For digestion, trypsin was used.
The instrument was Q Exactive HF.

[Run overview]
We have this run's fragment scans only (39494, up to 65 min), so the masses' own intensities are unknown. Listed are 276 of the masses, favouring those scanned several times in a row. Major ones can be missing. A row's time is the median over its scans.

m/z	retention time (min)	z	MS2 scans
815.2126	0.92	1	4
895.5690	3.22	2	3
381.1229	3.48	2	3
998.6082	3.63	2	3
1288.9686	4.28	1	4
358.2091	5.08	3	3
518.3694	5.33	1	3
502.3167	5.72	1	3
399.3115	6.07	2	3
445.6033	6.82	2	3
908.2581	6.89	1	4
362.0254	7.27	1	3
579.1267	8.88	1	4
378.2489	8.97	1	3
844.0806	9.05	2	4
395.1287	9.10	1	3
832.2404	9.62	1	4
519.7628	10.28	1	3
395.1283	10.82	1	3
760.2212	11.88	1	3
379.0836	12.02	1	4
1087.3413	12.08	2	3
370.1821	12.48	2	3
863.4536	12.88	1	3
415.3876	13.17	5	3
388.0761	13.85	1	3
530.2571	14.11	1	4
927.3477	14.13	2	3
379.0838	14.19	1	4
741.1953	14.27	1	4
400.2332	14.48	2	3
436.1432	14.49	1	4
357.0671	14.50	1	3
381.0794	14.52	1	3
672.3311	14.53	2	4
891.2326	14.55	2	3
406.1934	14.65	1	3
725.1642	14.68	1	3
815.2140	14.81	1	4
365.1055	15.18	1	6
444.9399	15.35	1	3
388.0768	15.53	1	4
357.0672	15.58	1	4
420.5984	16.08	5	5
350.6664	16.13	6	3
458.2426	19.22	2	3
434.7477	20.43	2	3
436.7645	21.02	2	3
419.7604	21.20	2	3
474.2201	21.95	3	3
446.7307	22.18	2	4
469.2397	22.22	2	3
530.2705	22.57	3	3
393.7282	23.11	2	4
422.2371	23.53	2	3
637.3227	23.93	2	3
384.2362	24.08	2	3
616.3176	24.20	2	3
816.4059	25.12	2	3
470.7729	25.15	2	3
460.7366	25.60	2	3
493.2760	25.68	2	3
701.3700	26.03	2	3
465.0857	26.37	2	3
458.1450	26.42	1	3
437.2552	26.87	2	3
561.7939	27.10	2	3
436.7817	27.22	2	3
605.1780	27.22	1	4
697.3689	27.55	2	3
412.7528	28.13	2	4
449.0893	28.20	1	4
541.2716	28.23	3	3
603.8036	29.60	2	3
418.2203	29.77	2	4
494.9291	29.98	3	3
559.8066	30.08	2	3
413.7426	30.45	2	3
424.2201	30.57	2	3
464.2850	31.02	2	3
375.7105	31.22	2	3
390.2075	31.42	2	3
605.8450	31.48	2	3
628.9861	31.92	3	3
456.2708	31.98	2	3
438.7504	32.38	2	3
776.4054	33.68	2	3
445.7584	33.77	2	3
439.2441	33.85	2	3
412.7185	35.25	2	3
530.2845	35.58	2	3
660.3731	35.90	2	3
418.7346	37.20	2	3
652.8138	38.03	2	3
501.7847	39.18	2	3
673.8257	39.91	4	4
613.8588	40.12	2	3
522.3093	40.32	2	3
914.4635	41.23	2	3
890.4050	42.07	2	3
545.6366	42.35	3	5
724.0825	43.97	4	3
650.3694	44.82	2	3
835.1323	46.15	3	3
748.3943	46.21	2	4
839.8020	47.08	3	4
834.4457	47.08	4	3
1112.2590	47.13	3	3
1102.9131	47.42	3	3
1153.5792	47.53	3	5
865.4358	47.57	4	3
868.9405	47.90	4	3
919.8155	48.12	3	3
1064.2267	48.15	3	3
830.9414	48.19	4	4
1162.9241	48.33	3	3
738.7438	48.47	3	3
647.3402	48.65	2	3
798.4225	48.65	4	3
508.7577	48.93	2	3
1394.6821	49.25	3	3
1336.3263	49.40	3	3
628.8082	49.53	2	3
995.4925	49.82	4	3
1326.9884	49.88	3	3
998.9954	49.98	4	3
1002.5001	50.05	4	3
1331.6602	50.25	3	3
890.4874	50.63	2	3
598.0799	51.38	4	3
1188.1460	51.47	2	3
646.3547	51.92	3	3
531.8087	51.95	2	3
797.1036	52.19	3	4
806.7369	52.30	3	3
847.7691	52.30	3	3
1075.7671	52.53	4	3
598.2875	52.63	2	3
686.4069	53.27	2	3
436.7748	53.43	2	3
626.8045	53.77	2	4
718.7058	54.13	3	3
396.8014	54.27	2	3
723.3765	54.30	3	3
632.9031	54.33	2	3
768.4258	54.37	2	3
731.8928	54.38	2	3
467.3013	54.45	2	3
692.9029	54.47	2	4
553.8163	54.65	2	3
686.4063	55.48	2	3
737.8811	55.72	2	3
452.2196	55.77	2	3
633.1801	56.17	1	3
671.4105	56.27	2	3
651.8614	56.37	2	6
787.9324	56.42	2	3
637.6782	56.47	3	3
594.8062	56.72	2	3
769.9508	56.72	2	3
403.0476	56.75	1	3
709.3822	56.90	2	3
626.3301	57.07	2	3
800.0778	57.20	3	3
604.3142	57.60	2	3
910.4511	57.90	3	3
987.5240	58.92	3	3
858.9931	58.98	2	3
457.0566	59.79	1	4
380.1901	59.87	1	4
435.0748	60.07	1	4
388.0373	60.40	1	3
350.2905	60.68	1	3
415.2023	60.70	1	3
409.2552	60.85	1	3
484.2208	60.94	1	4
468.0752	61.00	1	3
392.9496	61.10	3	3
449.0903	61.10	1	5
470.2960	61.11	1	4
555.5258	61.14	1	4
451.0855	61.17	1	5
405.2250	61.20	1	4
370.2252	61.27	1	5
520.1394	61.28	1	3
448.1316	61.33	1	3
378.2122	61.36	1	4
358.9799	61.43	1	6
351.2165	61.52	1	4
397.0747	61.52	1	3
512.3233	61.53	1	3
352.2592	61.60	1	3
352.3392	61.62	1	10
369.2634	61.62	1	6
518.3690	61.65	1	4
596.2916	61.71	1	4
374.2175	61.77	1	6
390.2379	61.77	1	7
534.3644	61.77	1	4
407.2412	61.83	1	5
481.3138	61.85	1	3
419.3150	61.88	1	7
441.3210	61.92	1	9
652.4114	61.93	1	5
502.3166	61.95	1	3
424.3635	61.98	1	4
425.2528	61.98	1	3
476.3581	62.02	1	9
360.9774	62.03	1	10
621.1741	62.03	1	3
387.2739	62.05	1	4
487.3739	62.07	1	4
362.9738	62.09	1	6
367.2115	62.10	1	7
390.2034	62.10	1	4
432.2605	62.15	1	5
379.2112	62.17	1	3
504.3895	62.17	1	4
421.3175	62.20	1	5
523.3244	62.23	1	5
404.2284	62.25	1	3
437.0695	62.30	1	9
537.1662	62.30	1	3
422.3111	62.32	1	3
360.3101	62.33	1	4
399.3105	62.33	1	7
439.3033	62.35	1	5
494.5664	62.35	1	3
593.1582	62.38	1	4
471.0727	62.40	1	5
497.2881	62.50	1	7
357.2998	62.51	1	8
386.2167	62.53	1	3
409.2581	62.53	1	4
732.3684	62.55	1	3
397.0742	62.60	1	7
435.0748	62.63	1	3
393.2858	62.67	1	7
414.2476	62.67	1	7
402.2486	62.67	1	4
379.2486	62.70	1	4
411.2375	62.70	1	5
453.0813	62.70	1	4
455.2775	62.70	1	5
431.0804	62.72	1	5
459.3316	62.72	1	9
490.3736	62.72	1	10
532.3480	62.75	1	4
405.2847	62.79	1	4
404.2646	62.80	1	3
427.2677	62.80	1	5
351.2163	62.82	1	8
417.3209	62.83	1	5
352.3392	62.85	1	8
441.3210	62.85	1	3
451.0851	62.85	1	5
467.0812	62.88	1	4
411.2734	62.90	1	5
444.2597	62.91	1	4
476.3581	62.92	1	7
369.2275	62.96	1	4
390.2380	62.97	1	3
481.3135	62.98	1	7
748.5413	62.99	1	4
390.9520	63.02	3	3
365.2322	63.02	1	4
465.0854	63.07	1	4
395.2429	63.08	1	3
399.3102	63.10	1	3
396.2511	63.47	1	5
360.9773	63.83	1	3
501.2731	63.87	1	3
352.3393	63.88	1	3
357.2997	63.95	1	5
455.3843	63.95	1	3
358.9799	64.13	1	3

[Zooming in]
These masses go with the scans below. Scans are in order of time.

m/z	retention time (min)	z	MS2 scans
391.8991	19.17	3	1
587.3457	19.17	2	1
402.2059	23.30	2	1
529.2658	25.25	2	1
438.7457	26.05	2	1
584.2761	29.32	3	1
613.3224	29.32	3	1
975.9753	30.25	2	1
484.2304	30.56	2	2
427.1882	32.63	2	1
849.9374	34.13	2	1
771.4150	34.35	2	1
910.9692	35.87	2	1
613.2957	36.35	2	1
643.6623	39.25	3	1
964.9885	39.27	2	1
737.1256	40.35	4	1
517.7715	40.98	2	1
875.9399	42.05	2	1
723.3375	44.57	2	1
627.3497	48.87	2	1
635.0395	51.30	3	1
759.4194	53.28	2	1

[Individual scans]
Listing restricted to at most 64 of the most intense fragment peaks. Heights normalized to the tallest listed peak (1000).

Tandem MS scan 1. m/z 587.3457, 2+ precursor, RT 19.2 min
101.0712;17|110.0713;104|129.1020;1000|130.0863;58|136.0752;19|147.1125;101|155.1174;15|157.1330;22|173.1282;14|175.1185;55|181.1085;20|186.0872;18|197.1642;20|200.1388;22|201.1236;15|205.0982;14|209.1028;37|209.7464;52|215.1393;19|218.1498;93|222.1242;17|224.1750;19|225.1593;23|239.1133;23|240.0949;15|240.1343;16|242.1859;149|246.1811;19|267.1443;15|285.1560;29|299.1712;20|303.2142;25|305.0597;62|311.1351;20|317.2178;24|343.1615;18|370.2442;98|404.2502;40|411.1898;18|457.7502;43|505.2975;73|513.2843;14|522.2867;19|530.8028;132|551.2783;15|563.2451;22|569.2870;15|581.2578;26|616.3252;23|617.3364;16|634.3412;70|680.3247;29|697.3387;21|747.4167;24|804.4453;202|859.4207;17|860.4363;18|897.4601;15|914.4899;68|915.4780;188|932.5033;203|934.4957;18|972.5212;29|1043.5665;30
Rank 1: LKQGIETSVAK (very high)
Interpreted peaks: {"y1": 147.11, "y2": 218.15, "y3": 317.22, "y4": 404.25, "y5": 505.30, "y6": 634.34, "y7": 747.42, "y8": 804.45, "y9": 932.50, "y10^2": 530.80, "b2": 242.19, "b3": 370.24, "y1-18": 129.10, "y1-17": 130.09, "y2-18": 200.14, "y2-17": 201.12, "y6-18": 616.33, "y9-18": 914.49, "y9-17": 915.48, "y9-18^2": 457.75, "y10-17": 1043.57, "y10-17^2": 522.29, "b2-18": 224.18, "b2-17": 225.16, "int. QG": 186.09, "int. QGI": 299.17, "immonium Q": 101.07}

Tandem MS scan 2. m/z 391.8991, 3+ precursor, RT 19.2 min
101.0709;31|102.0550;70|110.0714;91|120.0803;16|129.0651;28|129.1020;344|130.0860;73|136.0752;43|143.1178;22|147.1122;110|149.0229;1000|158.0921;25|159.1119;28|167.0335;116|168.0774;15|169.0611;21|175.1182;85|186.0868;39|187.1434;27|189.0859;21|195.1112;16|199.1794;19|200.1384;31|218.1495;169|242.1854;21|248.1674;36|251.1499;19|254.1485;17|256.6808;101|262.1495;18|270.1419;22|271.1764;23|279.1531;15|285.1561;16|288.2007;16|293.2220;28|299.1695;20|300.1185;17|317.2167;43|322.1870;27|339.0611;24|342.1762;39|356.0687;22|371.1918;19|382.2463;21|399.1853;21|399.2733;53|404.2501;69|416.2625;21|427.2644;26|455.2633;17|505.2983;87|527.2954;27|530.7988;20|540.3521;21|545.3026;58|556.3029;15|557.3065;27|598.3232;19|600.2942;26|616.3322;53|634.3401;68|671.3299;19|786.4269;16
The same neutral mass as scan 1, at another charge and at about the same time. Shared peaks include scan 1's b2, y1, y2, y3, y4, y5, y6 and y10^2.
Rank 1: LKQGIETSVAK (very high)
Interpreted peaks: {"y1": 147.11, "y2": 218.15, "y3": 317.22, "y3^2": 159.11, "y4": 404.25, "y5": 505.30, "y6": 634.34, "y10^2": 530.80, "b2": 242.19, "b4": 427.26, "b5": 540.35, "y1-18": 129.10, "y1-17": 130.09, "y2-18": 200.14, "y6-18": 616.33, "y8-18": 786.43, "int. QGI": 299.17, "immonium Q": 101.07, "immonium E": 102.06}

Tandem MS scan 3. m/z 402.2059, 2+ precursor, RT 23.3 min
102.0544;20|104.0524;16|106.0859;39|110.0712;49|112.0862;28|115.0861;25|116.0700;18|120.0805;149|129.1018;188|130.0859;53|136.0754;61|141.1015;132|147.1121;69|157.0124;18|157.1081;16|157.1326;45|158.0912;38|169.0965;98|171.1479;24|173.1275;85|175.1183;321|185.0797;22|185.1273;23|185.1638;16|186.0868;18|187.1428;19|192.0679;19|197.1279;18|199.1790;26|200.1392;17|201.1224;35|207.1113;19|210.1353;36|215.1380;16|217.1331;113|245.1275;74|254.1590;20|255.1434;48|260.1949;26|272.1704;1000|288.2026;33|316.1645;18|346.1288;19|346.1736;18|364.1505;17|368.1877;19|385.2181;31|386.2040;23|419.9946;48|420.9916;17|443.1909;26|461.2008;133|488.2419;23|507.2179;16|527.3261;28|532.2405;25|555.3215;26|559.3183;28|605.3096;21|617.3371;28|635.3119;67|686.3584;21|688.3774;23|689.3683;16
Rank 1: unidentified

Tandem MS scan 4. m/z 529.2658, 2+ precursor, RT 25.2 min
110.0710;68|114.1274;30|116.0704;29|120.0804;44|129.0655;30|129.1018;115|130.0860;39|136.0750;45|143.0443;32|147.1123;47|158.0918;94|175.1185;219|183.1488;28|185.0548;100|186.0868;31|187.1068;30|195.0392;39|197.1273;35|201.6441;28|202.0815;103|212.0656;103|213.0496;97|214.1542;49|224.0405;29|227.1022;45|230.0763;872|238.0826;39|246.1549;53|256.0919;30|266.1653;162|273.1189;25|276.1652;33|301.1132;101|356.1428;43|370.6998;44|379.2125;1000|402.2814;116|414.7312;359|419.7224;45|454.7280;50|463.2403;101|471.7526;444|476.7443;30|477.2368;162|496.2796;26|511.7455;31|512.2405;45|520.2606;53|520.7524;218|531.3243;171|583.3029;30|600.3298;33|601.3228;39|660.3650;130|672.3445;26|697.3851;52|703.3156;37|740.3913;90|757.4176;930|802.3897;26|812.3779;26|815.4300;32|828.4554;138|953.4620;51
Rank 1: NADPERVEK (low)
Interpreted peaks: {"y1": 147.11, "y4": 531.32, "y4^2": 266.17, "y5": 660.37, "y6": 757.42, "y6^2": 379.21, "b2": 186.09, "b3": 301.11, "y1-18": 129.10, "y1-17": 130.09, "y6-17": 740.39, "y6-17^2": 370.70, "y8-18^2": 463.24, "a2": 158.09, "a3": 273.12, "precursor-18^2": 520.26, "precursor-17^2": 520.75, "int. PE": 227.10}

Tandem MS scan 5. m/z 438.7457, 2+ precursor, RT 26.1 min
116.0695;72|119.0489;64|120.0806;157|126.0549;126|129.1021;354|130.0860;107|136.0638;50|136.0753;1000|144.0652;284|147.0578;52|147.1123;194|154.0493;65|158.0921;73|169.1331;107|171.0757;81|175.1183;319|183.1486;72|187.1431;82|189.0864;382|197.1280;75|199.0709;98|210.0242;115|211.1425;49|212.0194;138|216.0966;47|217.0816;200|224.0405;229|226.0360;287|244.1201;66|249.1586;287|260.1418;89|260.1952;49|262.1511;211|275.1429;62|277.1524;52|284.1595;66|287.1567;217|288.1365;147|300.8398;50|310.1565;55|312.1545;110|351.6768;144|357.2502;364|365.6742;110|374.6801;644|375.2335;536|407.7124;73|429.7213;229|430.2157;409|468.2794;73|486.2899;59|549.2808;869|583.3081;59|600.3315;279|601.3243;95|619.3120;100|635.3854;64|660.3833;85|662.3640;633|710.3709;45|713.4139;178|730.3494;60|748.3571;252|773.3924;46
Rank 1: YLNEPLK (very high)
Interpreted peaks: {"y1": 147.11, "y2": 260.20, "y3": 357.25, "y4": 486.29, "y5": 600.33, "y6": 713.41, "b2": 277.15, "y1-18": 129.10, "y1-17": 130.09, "y4-18": 468.28, "y5-17": 583.31, "a2": 249.16, "immonium Y": 136.08}

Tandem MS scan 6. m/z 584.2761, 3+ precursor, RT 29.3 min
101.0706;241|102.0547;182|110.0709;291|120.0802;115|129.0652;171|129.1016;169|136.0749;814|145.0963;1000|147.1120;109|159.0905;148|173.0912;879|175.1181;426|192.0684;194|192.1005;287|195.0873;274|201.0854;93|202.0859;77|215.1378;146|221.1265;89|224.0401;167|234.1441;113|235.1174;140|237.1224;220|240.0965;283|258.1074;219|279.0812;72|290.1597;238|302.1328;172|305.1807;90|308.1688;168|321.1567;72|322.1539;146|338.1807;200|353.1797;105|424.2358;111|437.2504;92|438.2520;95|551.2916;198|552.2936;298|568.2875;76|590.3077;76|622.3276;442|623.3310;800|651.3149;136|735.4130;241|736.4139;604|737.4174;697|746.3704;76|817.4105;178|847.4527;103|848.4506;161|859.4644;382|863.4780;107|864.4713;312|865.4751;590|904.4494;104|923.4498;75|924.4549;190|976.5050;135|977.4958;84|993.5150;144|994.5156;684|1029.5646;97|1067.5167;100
Rank 1: YTANPHYWQGEVASK (high)
Interpreted peaks: {"y1": 147.11, "y2": 234.14, "y3": 305.18, "y6": 590.31, "y8": 904.45, "y9": 1067.52, "y11^2": 651.31, "y1-18": 129.10, "a2": 237.12, "immonium Q": 101.07, "immonium E": 102.05, "immonium H": 110.07, "immonium Y": 136.07, "immonium W": 159.09}
Likely interfering peptide: TAEQLANVYR, 2+, precursor 582.80. Ions: b2 173.09, y1 175.12, b3 302.13, y2 338.18, y3 437.25, y4 551.29, y5 622.33, y6 735.41

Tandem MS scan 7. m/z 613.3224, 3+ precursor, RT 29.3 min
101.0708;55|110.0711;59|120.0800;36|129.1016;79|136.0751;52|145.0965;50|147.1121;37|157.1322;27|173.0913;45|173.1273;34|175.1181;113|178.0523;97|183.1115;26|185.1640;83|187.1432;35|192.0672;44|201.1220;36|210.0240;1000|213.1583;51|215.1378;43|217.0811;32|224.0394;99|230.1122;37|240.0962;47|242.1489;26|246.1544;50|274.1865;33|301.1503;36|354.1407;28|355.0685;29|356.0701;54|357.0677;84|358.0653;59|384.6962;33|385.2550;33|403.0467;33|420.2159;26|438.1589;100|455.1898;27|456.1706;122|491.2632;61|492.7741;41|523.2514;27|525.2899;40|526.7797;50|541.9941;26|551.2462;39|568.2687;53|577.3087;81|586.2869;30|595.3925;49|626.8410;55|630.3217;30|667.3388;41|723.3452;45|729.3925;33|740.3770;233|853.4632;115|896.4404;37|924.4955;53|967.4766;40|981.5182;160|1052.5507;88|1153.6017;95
Rank 1: QGADTLVTAGAIQSNHVR (very high)
Interpreted peaks: {"y1": 175.12, "y2": 274.19, "y4": 525.29, "y6": 740.38, "y7": 853.46, "y8": 924.50, "y9": 981.52, "y9^2": 491.26, "y10": 1052.55, "y10^2": 526.78, "y11": 1153.60, "y11^2": 577.31, "y12^2": 626.84, "b6": 586.29, "y6-17": 723.35, "b3-17": 240.10, "b4-18": 354.14, "b5-18": 455.19, "b5-17": 456.17, "b6-18": 568.27, "b7-18": 667.34, "b10-18": 896.44, "b11-18": 967.48, "a1": 101.07, "int. TAG": 230.11, "int. GAI": 242.15, "int. TAGA": 301.15, "immonium H": 110.07}

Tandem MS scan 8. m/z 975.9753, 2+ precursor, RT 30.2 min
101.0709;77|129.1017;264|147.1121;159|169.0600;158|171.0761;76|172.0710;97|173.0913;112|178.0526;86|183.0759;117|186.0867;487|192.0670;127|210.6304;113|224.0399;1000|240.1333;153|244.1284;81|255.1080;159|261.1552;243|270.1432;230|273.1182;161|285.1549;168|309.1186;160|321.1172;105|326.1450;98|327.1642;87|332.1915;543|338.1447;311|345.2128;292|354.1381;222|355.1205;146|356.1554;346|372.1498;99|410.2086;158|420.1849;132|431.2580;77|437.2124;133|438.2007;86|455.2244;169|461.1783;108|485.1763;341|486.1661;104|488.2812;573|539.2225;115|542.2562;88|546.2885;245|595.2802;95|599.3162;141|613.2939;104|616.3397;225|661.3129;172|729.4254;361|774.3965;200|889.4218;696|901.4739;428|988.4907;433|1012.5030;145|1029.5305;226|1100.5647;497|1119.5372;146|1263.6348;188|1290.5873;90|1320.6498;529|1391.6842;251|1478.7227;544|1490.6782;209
Rank 1: unknown

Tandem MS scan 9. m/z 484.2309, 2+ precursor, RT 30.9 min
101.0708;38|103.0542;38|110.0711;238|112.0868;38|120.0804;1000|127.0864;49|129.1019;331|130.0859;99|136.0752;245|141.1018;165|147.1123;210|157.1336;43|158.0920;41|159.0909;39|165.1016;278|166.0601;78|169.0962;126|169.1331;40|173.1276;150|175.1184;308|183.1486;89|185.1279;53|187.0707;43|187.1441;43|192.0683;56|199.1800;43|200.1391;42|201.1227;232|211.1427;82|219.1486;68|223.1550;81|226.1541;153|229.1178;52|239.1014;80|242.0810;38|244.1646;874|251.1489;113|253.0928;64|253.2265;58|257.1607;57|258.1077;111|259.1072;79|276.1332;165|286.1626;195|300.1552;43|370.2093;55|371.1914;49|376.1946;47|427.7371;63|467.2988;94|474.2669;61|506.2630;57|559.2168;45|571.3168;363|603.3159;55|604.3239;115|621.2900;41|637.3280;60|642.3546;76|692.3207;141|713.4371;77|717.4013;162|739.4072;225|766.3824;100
Rank 1: FQADFDPK (high)
Interpreted peaks: {"y1": 147.11, "y2": 244.16, "y4": 506.26, "y5": 621.29, "y6": 692.32, "b2": 276.13, "y1-18": 129.10, "y1-17": 130.09, "y2-18": 226.15, "b2-17": 259.11, "immonium Q": 101.07, "immonium F": 120.08}

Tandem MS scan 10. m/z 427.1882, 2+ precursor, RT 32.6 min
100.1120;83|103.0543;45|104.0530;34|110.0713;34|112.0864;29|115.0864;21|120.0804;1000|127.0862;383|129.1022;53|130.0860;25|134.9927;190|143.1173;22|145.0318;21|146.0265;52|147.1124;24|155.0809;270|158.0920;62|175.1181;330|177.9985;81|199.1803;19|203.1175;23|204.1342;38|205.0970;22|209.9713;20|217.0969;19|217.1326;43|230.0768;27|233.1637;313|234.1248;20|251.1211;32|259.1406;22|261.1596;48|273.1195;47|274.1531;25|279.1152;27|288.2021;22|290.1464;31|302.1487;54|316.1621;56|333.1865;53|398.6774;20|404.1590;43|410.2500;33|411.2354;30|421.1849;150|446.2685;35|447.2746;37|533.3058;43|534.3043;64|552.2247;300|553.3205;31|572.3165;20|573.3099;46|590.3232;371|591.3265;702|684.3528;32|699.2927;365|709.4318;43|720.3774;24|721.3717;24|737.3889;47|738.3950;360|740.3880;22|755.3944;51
Rank 1: GPFMMDR (very high)
Interpreted peaks: {"y1": 175.12, "y2": 290.15, "y3": 421.18, "y4": 552.22, "y5": 699.29, "y6^2": 398.68, "b2": 155.08, "b3": 302.15, "y1-17": 158.09, "y2-17": 273.12, "y3-17": 404.16, "a2": 127.09, "a3": 274.15, "int. FM-28": 251.12, "int. FM": 279.12, "immonium M": 104.05, "immonium R-17": 112.09, "immonium F": 120.08}
Likely interfering peptide: LFGSIGTR, 2+, precursor 425.74. Ions: b2 261.16, y3 333.19, y4 446.27, y5 533.31, y6 590.32, y7 737.39

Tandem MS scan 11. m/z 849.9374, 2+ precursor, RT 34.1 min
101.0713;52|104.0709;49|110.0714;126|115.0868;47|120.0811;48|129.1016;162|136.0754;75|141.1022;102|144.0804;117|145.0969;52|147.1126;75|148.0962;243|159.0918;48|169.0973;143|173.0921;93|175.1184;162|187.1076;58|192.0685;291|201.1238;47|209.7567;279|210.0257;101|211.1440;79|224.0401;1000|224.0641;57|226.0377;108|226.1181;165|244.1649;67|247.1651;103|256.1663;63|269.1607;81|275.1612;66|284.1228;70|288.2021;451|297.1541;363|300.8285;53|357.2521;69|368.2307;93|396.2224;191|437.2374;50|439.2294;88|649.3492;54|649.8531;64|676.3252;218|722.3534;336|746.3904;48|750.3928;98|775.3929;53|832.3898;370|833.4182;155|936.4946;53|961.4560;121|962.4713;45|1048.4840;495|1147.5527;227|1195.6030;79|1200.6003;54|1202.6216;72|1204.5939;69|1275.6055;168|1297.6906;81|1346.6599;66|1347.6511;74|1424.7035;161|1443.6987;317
Rank 1: AAIPAGAVSEGVGESDIR (very high)
Interpreted peaks: {"y1": 175.12, "y2": 288.20, "y6": 676.33, "y7": 775.39, "y9": 961.46, "y10": 1048.48, "y11": 1147.55, "y13": 1275.61, "y14": 1346.66, "y15": 1443.70, "y15^2": 722.35, "b3": 256.17, "a2": 115.09, "int. PAG": 226.12, "int. PAGA": 297.15, "int. PAGAV": 396.22}

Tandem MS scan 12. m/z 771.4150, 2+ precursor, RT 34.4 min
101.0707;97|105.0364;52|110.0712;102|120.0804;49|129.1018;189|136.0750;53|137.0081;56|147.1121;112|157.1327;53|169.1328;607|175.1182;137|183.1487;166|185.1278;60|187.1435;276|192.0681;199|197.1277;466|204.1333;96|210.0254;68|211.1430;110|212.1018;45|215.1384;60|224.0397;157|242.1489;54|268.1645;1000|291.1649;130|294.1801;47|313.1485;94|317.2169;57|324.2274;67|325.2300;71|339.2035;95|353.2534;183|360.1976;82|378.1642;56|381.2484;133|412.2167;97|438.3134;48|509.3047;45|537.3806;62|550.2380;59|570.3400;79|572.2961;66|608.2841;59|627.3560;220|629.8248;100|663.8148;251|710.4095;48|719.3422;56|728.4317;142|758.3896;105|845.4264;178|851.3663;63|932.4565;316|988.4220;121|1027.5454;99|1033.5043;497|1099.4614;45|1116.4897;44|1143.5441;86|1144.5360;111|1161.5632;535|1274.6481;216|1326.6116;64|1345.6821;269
Rank 1: PVAIQTSSMGPIGGAR (high)
Interpreted peaks: {"y1": 175.12, "y4": 360.20, "y7": 627.36, "y8": 758.39, "y9": 845.43, "y10": 932.46, "y11": 1033.50, "y12": 1161.56, "y13": 1274.65, "y14": 1345.68, "b2": 197.13, "b3": 268.16, "b4": 381.25, "b5": 509.30, "y12-18": 1143.54, "y12-17": 1144.54, "a2": 169.13, "a4": 353.25, "int. AI-28": 157.13, "int. PI-28": 183.15, "int. AI": 185.13, "int. PI": 211.14, "int. IQ": 242.15, "immonium Q": 101.07}

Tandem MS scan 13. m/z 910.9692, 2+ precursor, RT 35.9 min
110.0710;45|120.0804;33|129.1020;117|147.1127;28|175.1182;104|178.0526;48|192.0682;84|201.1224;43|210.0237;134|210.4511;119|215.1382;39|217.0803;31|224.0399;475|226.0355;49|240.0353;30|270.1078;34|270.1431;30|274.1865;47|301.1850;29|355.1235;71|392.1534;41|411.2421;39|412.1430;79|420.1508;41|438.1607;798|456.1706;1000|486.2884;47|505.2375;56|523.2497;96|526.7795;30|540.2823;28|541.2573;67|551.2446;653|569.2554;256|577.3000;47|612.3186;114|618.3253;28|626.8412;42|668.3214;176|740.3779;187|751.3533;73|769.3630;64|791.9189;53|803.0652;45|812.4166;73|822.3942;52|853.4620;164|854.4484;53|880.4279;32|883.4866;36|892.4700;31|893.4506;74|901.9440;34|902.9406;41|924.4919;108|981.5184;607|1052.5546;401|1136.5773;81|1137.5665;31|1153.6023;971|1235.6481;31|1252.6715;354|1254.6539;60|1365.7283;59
Compared with scan 7, this peptide measures about 17.02 Da lighter. Shared peaks include scan 7's y7, y8, y9, y10, y10^2, y11, y11^2 and y12^2. Shifted by that mass: scan 7's b6 to 569.26.
Rank 1: [Gln->pyro-Glu]-QGADTLVTAGAIQSNHVR (very high)
Interpreted peaks: {"y1": 175.12, "y2": 274.19, "y3": 411.24, "y5": 612.32, "y6": 740.38, "y7": 853.46, "y8": 924.49, "y9": 981.52, "y10": 1052.55, "y10^2": 526.78, "y11": 1153.60, "y11^2": 577.30, "y12": 1252.67, "y12^2": 626.84, "b4": 355.12, "b5": 456.17, "b6": 569.26, "b7": 668.32, "b8": 769.36, "y11-17": 1136.58, "y12-17": 1235.65, "y12-17^2": 618.33, "b5-18": 438.16, "b6-18": 551.24, "b8-18": 751.35, "b9-18": 822.39, "a6": 541.26, "int. VT": 201.12, "int. TL": 215.14, "int. DT": 217.08, "immonium H": 110.07}

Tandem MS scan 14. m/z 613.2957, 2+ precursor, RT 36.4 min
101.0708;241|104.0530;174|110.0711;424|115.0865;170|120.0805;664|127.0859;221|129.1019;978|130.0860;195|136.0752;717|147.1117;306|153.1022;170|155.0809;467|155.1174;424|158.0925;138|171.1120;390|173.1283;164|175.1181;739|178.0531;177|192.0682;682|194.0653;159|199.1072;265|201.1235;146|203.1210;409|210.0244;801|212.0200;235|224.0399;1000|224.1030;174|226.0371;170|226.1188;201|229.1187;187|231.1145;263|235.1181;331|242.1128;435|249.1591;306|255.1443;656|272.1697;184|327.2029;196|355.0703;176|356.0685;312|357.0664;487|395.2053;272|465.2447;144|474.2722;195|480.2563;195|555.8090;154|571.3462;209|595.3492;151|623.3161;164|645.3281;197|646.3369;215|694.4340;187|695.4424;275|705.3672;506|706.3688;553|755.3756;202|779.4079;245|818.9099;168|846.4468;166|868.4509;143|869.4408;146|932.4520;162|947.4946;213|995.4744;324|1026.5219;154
Rank 1: VMTDGVLDGYR (high)
Interpreted peaks: {"y1": 175.12, "y3": 395.21, "y5": 623.32, "y7": 779.41, "y9": 995.47, "b2": 231.11, "y1-17": 158.09, "y6-17": 705.37, "a2": 203.12, "immonium M": 104.05, "immonium Y": 136.08}

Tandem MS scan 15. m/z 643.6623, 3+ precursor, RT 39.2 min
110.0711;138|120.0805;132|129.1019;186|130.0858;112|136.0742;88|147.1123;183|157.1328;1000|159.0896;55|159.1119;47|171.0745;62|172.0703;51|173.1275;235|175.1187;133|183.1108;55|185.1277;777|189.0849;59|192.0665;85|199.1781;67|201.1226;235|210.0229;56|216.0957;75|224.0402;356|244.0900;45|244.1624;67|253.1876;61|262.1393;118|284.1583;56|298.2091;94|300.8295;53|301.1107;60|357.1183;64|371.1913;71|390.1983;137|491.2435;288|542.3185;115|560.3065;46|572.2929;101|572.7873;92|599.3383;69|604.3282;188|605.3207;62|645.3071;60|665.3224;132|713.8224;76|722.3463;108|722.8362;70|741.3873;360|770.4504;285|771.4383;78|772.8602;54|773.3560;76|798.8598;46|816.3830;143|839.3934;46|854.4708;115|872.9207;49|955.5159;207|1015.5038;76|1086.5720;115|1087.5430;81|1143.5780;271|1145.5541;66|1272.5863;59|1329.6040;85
Rank 1: ALLSTNGEGMTIHLTGADK (very high)
Interpreted peaks: {"y1": 147.11, "y2": 262.14, "y4": 390.20, "y5": 491.24, "y6": 604.33, "y7": 741.39, "y8": 854.47, "y9": 955.52, "y11": 1143.58, "y11^2": 572.29, "y13^2": 665.32, "y14^2": 722.35, "y16^2": 816.38, "y17^2": 872.92, "b2": 185.13, "b3": 298.21, "y1-18": 129.10, "y1-17": 130.09, "a2": 157.13, "int. ST-18": 171.07, "int. NG": 172.07, "int. LS-28": 173.13, "int. LS-18": 183.11, "int. ST": 189.08, "int. LS": 201.12, "int. TN": 216.10, "int. GEG": 244.09, "int. NGE": 301.11, "immonium H": 110.07}

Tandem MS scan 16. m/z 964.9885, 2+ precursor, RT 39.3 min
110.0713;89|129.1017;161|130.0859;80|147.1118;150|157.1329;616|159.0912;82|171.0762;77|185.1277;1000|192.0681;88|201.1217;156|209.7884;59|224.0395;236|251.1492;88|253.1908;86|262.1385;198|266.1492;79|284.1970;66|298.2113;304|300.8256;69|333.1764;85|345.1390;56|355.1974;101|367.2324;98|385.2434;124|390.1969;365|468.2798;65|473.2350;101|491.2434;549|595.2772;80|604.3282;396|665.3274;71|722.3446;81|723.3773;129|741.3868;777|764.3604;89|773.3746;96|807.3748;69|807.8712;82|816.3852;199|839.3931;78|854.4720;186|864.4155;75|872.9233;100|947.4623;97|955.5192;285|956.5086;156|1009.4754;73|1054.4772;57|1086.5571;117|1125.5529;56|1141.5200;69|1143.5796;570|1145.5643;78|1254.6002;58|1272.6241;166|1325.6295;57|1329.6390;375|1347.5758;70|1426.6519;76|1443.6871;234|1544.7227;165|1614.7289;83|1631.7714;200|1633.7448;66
Same neutral mass as scan 15, at another charge and at about the same time. The peaks in common include that scan's y7, y8, y9, y11, y13^2, y14^2, y16^2 and y17^2.
Rank 1: ALLSTNGEGMTIHLTGADK (very high)
Interpreted peaks: {"y1": 147.11, "y2": 262.14, "y3": 333.18, "y4": 390.20, "y5": 491.24, "y6": 604.33, "y7": 741.39, "y8": 854.47, "y9": 955.52, "y10": 1086.56, "y11": 1143.58, "y12": 1272.62, "y13": 1329.64, "y13^2": 665.33, "y14": 1443.69, "y14^2": 722.34, "y15": 1544.72, "y16": 1631.77, "y16^2": 816.39, "y17^2": 872.92, "b2": 185.13, "b3": 298.21, "b4": 385.24, "y1-18": 129.10, "y1-17": 130.09, "y5-18": 473.24, "y7-18": 723.38, "y12-18": 1254.60, "y14-17": 1426.65, "y15-17^2": 764.36, "y16-17": 1614.73, "y16-18^2": 807.37, "y16-17^2": 807.87, "y17-17^2": 864.42, "b4-18": 367.23, "b5-18": 468.28, "a2": 157.13, "int. LS": 201.12, "int. IH": 251.15, "int. TGAD": 345.14, "immonium H": 110.07}

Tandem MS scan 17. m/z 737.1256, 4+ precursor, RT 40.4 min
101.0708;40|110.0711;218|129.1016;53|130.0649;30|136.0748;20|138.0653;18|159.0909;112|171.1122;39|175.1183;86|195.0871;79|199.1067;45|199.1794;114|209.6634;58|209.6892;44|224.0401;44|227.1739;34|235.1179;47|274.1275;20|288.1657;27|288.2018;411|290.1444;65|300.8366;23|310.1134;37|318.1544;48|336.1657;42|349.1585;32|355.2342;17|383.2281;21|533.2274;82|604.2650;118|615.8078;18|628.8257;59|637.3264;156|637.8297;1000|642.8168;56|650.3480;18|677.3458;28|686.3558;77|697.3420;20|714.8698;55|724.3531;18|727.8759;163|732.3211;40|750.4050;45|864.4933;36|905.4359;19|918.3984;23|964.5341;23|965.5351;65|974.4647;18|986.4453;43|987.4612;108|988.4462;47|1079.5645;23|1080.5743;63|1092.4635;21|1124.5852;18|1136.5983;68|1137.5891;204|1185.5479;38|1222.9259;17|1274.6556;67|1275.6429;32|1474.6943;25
Rank 1: LIQSDPHNPIDLKPTLASSWQAGADDR (high)
Interpreted peaks: {"y1": 175.12, "y2": 290.14, "y5": 533.23, "y6": 604.27, "y7": 732.32, "y8": 918.40, "y10": 1092.46, "y14": 1474.69, "b2": 227.17, "b3": 355.23, "b8": 905.44, "b11^2": 615.81, "b13-17^2": 727.88, "a2": 199.18, "int. PHN": 349.16, "int. PTLA": 383.23, "immonium Q": 101.07, "immonium H": 110.07, "immonium W": 159.09}

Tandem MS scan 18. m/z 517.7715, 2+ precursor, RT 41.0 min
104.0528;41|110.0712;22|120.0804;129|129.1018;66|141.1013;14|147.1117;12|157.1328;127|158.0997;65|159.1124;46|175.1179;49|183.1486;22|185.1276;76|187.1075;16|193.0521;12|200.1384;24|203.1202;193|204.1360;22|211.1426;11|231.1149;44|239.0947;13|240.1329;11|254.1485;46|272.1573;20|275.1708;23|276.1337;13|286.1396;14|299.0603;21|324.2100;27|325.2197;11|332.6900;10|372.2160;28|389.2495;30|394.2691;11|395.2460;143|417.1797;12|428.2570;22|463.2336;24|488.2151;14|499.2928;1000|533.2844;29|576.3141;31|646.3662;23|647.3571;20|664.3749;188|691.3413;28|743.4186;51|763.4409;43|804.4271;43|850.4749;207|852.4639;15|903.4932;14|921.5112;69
Rank 1: MVIDLNMAK (high)
Interpreted peaks: {"y1": 147.11, "y4": 463.23, "y5": 576.31, "y6": 691.34, "y7": 804.43, "y8": 903.49, "b2": 231.11, "y1-18": 129.10, "y2-18": 200.14, "a2": 203.12, "immonium M": 104.05}

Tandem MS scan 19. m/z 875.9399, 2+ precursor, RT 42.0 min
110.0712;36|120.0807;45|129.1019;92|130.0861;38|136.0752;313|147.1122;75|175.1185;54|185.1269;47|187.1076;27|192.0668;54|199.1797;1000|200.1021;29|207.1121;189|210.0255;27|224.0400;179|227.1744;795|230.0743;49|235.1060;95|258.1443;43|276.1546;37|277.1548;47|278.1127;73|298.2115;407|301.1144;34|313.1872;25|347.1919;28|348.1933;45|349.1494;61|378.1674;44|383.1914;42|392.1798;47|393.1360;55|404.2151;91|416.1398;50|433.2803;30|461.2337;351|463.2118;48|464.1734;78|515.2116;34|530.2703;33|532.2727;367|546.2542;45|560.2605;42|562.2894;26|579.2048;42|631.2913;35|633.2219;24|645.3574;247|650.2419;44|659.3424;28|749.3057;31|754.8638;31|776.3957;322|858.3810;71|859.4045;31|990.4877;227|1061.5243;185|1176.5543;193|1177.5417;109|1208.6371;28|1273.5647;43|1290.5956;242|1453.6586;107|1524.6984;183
Rank 1: IIAYNDADVMLAGGAEK (very high)
Interpreted peaks: {"y1": 147.11, "y2": 276.15, "y3": 347.19, "y4": 404.22, "y5": 461.23, "y6": 532.27, "y7": 645.36, "y8": 776.40, "y10": 990.49, "y11": 1061.52, "y12": 1176.55, "y13": 1290.60, "y14": 1453.66, "y15": 1524.70, "b2": 227.17, "b3": 298.21, "y1-18": 129.10, "y1-17": 130.09, "y2-18": 258.14, "y13-17": 1273.56, "a2": 199.18, "int. IA": 185.13, "int. AY-28": 207.11, "int. ND": 230.07, "int. AY": 235.11, "int. YN": 278.11, "int. NDA": 301.11, "int. IAY": 348.19, "int. AYN": 349.15, "int. YND": 393.14, "int. NDAD": 416.14, "int. AYND": 464.17, "immonium Y": 136.08}

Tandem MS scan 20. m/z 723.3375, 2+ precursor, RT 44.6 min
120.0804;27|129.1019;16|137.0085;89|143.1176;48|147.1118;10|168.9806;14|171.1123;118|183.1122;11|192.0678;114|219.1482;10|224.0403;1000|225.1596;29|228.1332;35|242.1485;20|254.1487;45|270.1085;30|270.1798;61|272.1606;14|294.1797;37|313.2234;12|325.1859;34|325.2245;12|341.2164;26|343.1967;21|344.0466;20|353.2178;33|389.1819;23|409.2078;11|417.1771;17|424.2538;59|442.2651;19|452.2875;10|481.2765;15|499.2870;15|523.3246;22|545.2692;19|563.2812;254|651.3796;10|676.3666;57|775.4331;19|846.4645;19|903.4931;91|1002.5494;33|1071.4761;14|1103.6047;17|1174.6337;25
Rank 1: none found
A peptide near this m/z would explain some peaks: VAVATVGAVLPGDFK, 2+, precursor 722.42. Ions: y1 147.11, b2 171.11, b3 270.18, y2 294.18, b4 341.22, y3 409.21, b5 442.27, y5 563.28, y6 676.37, y7 775.43, y9 903.49, y11 1103.60

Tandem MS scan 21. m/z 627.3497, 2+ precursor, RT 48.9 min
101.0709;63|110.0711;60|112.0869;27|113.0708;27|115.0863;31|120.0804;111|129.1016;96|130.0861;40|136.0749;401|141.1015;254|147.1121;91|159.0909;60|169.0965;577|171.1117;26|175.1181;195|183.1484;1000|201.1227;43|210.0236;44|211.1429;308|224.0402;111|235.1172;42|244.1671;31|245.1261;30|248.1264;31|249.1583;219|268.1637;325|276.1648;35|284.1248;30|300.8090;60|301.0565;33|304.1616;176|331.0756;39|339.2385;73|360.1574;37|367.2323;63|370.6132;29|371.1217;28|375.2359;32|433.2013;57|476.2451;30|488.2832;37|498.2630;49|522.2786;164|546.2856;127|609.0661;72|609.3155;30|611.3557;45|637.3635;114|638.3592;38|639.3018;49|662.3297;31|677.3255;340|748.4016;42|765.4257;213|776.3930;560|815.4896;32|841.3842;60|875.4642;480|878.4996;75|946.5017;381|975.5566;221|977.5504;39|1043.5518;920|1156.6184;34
Rank 1: PLPAVVMLEER (very high)
Interpreted peaks: {"y1": 175.12, "y2": 304.16, "y3": 433.20, "y4": 546.29, "y5": 677.33, "y6": 776.39, "y7": 875.46, "y8": 946.50, "y9": 1043.55, "y9^2": 522.28, "b2": 211.14, "a2": 183.15, "int. PA-28": 141.10, "int. PA": 169.10, "int. AV": 171.11, "int. PAV": 268.16, "int. PAVV": 367.23, "int. PAVVML": 611.36, "immonium R-17": 112.09}

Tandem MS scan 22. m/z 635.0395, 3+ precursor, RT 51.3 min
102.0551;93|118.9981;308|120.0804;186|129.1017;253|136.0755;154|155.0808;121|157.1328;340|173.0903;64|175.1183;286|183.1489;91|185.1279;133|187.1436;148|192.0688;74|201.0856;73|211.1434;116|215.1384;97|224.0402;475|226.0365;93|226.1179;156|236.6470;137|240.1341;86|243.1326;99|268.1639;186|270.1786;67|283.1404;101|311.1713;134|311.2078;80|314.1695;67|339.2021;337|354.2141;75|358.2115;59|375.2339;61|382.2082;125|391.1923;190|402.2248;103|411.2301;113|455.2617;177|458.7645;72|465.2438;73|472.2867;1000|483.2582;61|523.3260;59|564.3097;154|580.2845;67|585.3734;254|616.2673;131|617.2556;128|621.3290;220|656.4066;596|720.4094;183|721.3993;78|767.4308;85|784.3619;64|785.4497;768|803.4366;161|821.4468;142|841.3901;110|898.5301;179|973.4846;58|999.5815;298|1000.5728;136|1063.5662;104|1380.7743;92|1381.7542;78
Rank 1: ALPGLAPQGVTIEALPSIR (very high)
Interpreted peaks: {"y1": 175.12, "y3": 375.23, "y4": 472.29, "y4^2": 236.65, "y5": 585.37, "y6": 656.41, "y7": 785.45, "y8": 898.53, "y9": 999.58, "y13": 1380.77, "b2": 185.13, "b4": 339.20, "b6": 523.33, "y3-17": 358.21, "y4-17": 455.26, "a2": 157.13, "a4": 311.21, "int. PG": 155.08, "int. EA-28": 173.09, "int. LP-28": 183.15, "int. TI-28": 187.14, "int. EA": 201.09, "int. LP": 211.14, "int. TI": 215.14, "int. PQ": 226.12, "int. IE": 243.13, "int. LPG": 268.16, "int. PQG": 283.14, "int. IEA": 314.17, "int. PQGV": 382.21, "int. PQGVT": 483.26, "int. PGLAPQ": 564.31, "immonium E": 102.06}

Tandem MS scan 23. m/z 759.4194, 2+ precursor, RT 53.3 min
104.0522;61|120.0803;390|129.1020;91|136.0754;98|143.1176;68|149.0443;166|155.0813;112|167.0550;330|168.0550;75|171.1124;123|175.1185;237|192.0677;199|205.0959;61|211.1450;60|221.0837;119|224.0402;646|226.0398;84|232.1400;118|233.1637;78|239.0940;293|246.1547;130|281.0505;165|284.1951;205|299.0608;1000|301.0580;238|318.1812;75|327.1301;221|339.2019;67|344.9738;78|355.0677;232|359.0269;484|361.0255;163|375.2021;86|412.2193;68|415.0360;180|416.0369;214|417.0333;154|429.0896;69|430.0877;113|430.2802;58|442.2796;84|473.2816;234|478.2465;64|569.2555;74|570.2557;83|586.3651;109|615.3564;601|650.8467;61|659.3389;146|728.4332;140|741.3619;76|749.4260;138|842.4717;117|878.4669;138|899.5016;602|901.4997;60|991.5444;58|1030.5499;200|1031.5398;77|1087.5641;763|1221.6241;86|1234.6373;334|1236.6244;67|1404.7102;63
Rank 1: IGIFGMGNIGQAIAR (very high)
Interpreted peaks: {"y1": 175.12, "y2": 246.15, "y4": 430.28, "y6": 615.36, "y7": 728.43, "y8": 842.47, "y9": 899.50, "y10": 1030.55, "y11": 1087.56, "y12": 1234.64, "b2": 171.11, "b3": 284.20, "a2": 143.12, "int. GIF": 318.18, "int. GIFG": 375.20, "immonium M": 104.05, "immonium F": 120.08}

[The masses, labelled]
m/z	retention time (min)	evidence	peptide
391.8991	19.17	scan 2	LKQGIETSVAK
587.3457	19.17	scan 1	LKQGIETSVAK
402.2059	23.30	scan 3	unlabelled
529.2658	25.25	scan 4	NADPERVEK (uncertain)
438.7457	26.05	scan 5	YLNEPLK
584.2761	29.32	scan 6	YTANPHYWQGEVASK
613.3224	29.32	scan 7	QGADTLVTAGAIQSNHVR
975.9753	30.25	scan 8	unlabelled
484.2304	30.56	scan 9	FQADFDPK
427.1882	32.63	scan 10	GPFMMDR
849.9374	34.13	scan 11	AAIPAGAVSEGVGESDIR
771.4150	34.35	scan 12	PVAIQTSSMGPIGGAR
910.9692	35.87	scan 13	[Gln->pyro-Glu]-QGADTLVTAGAIQSNHVR
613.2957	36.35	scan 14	VMTDGVLDGYR
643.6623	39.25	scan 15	ALLSTNGEGMTIHLTGADK
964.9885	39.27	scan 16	ALLSTNGEGMTIHLTGADK
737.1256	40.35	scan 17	LIQSDPHNPIDLKPTLASSWQAGADDR
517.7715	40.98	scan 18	MVIDLNMAK
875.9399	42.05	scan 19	IIAYNDADVMLAGGAEK
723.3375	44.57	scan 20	unlabelled
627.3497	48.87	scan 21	PLPAVVMLEER
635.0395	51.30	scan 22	ALPGLAPQGVTIEALPSIR
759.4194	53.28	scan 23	IGIFGMGNIGQAIAR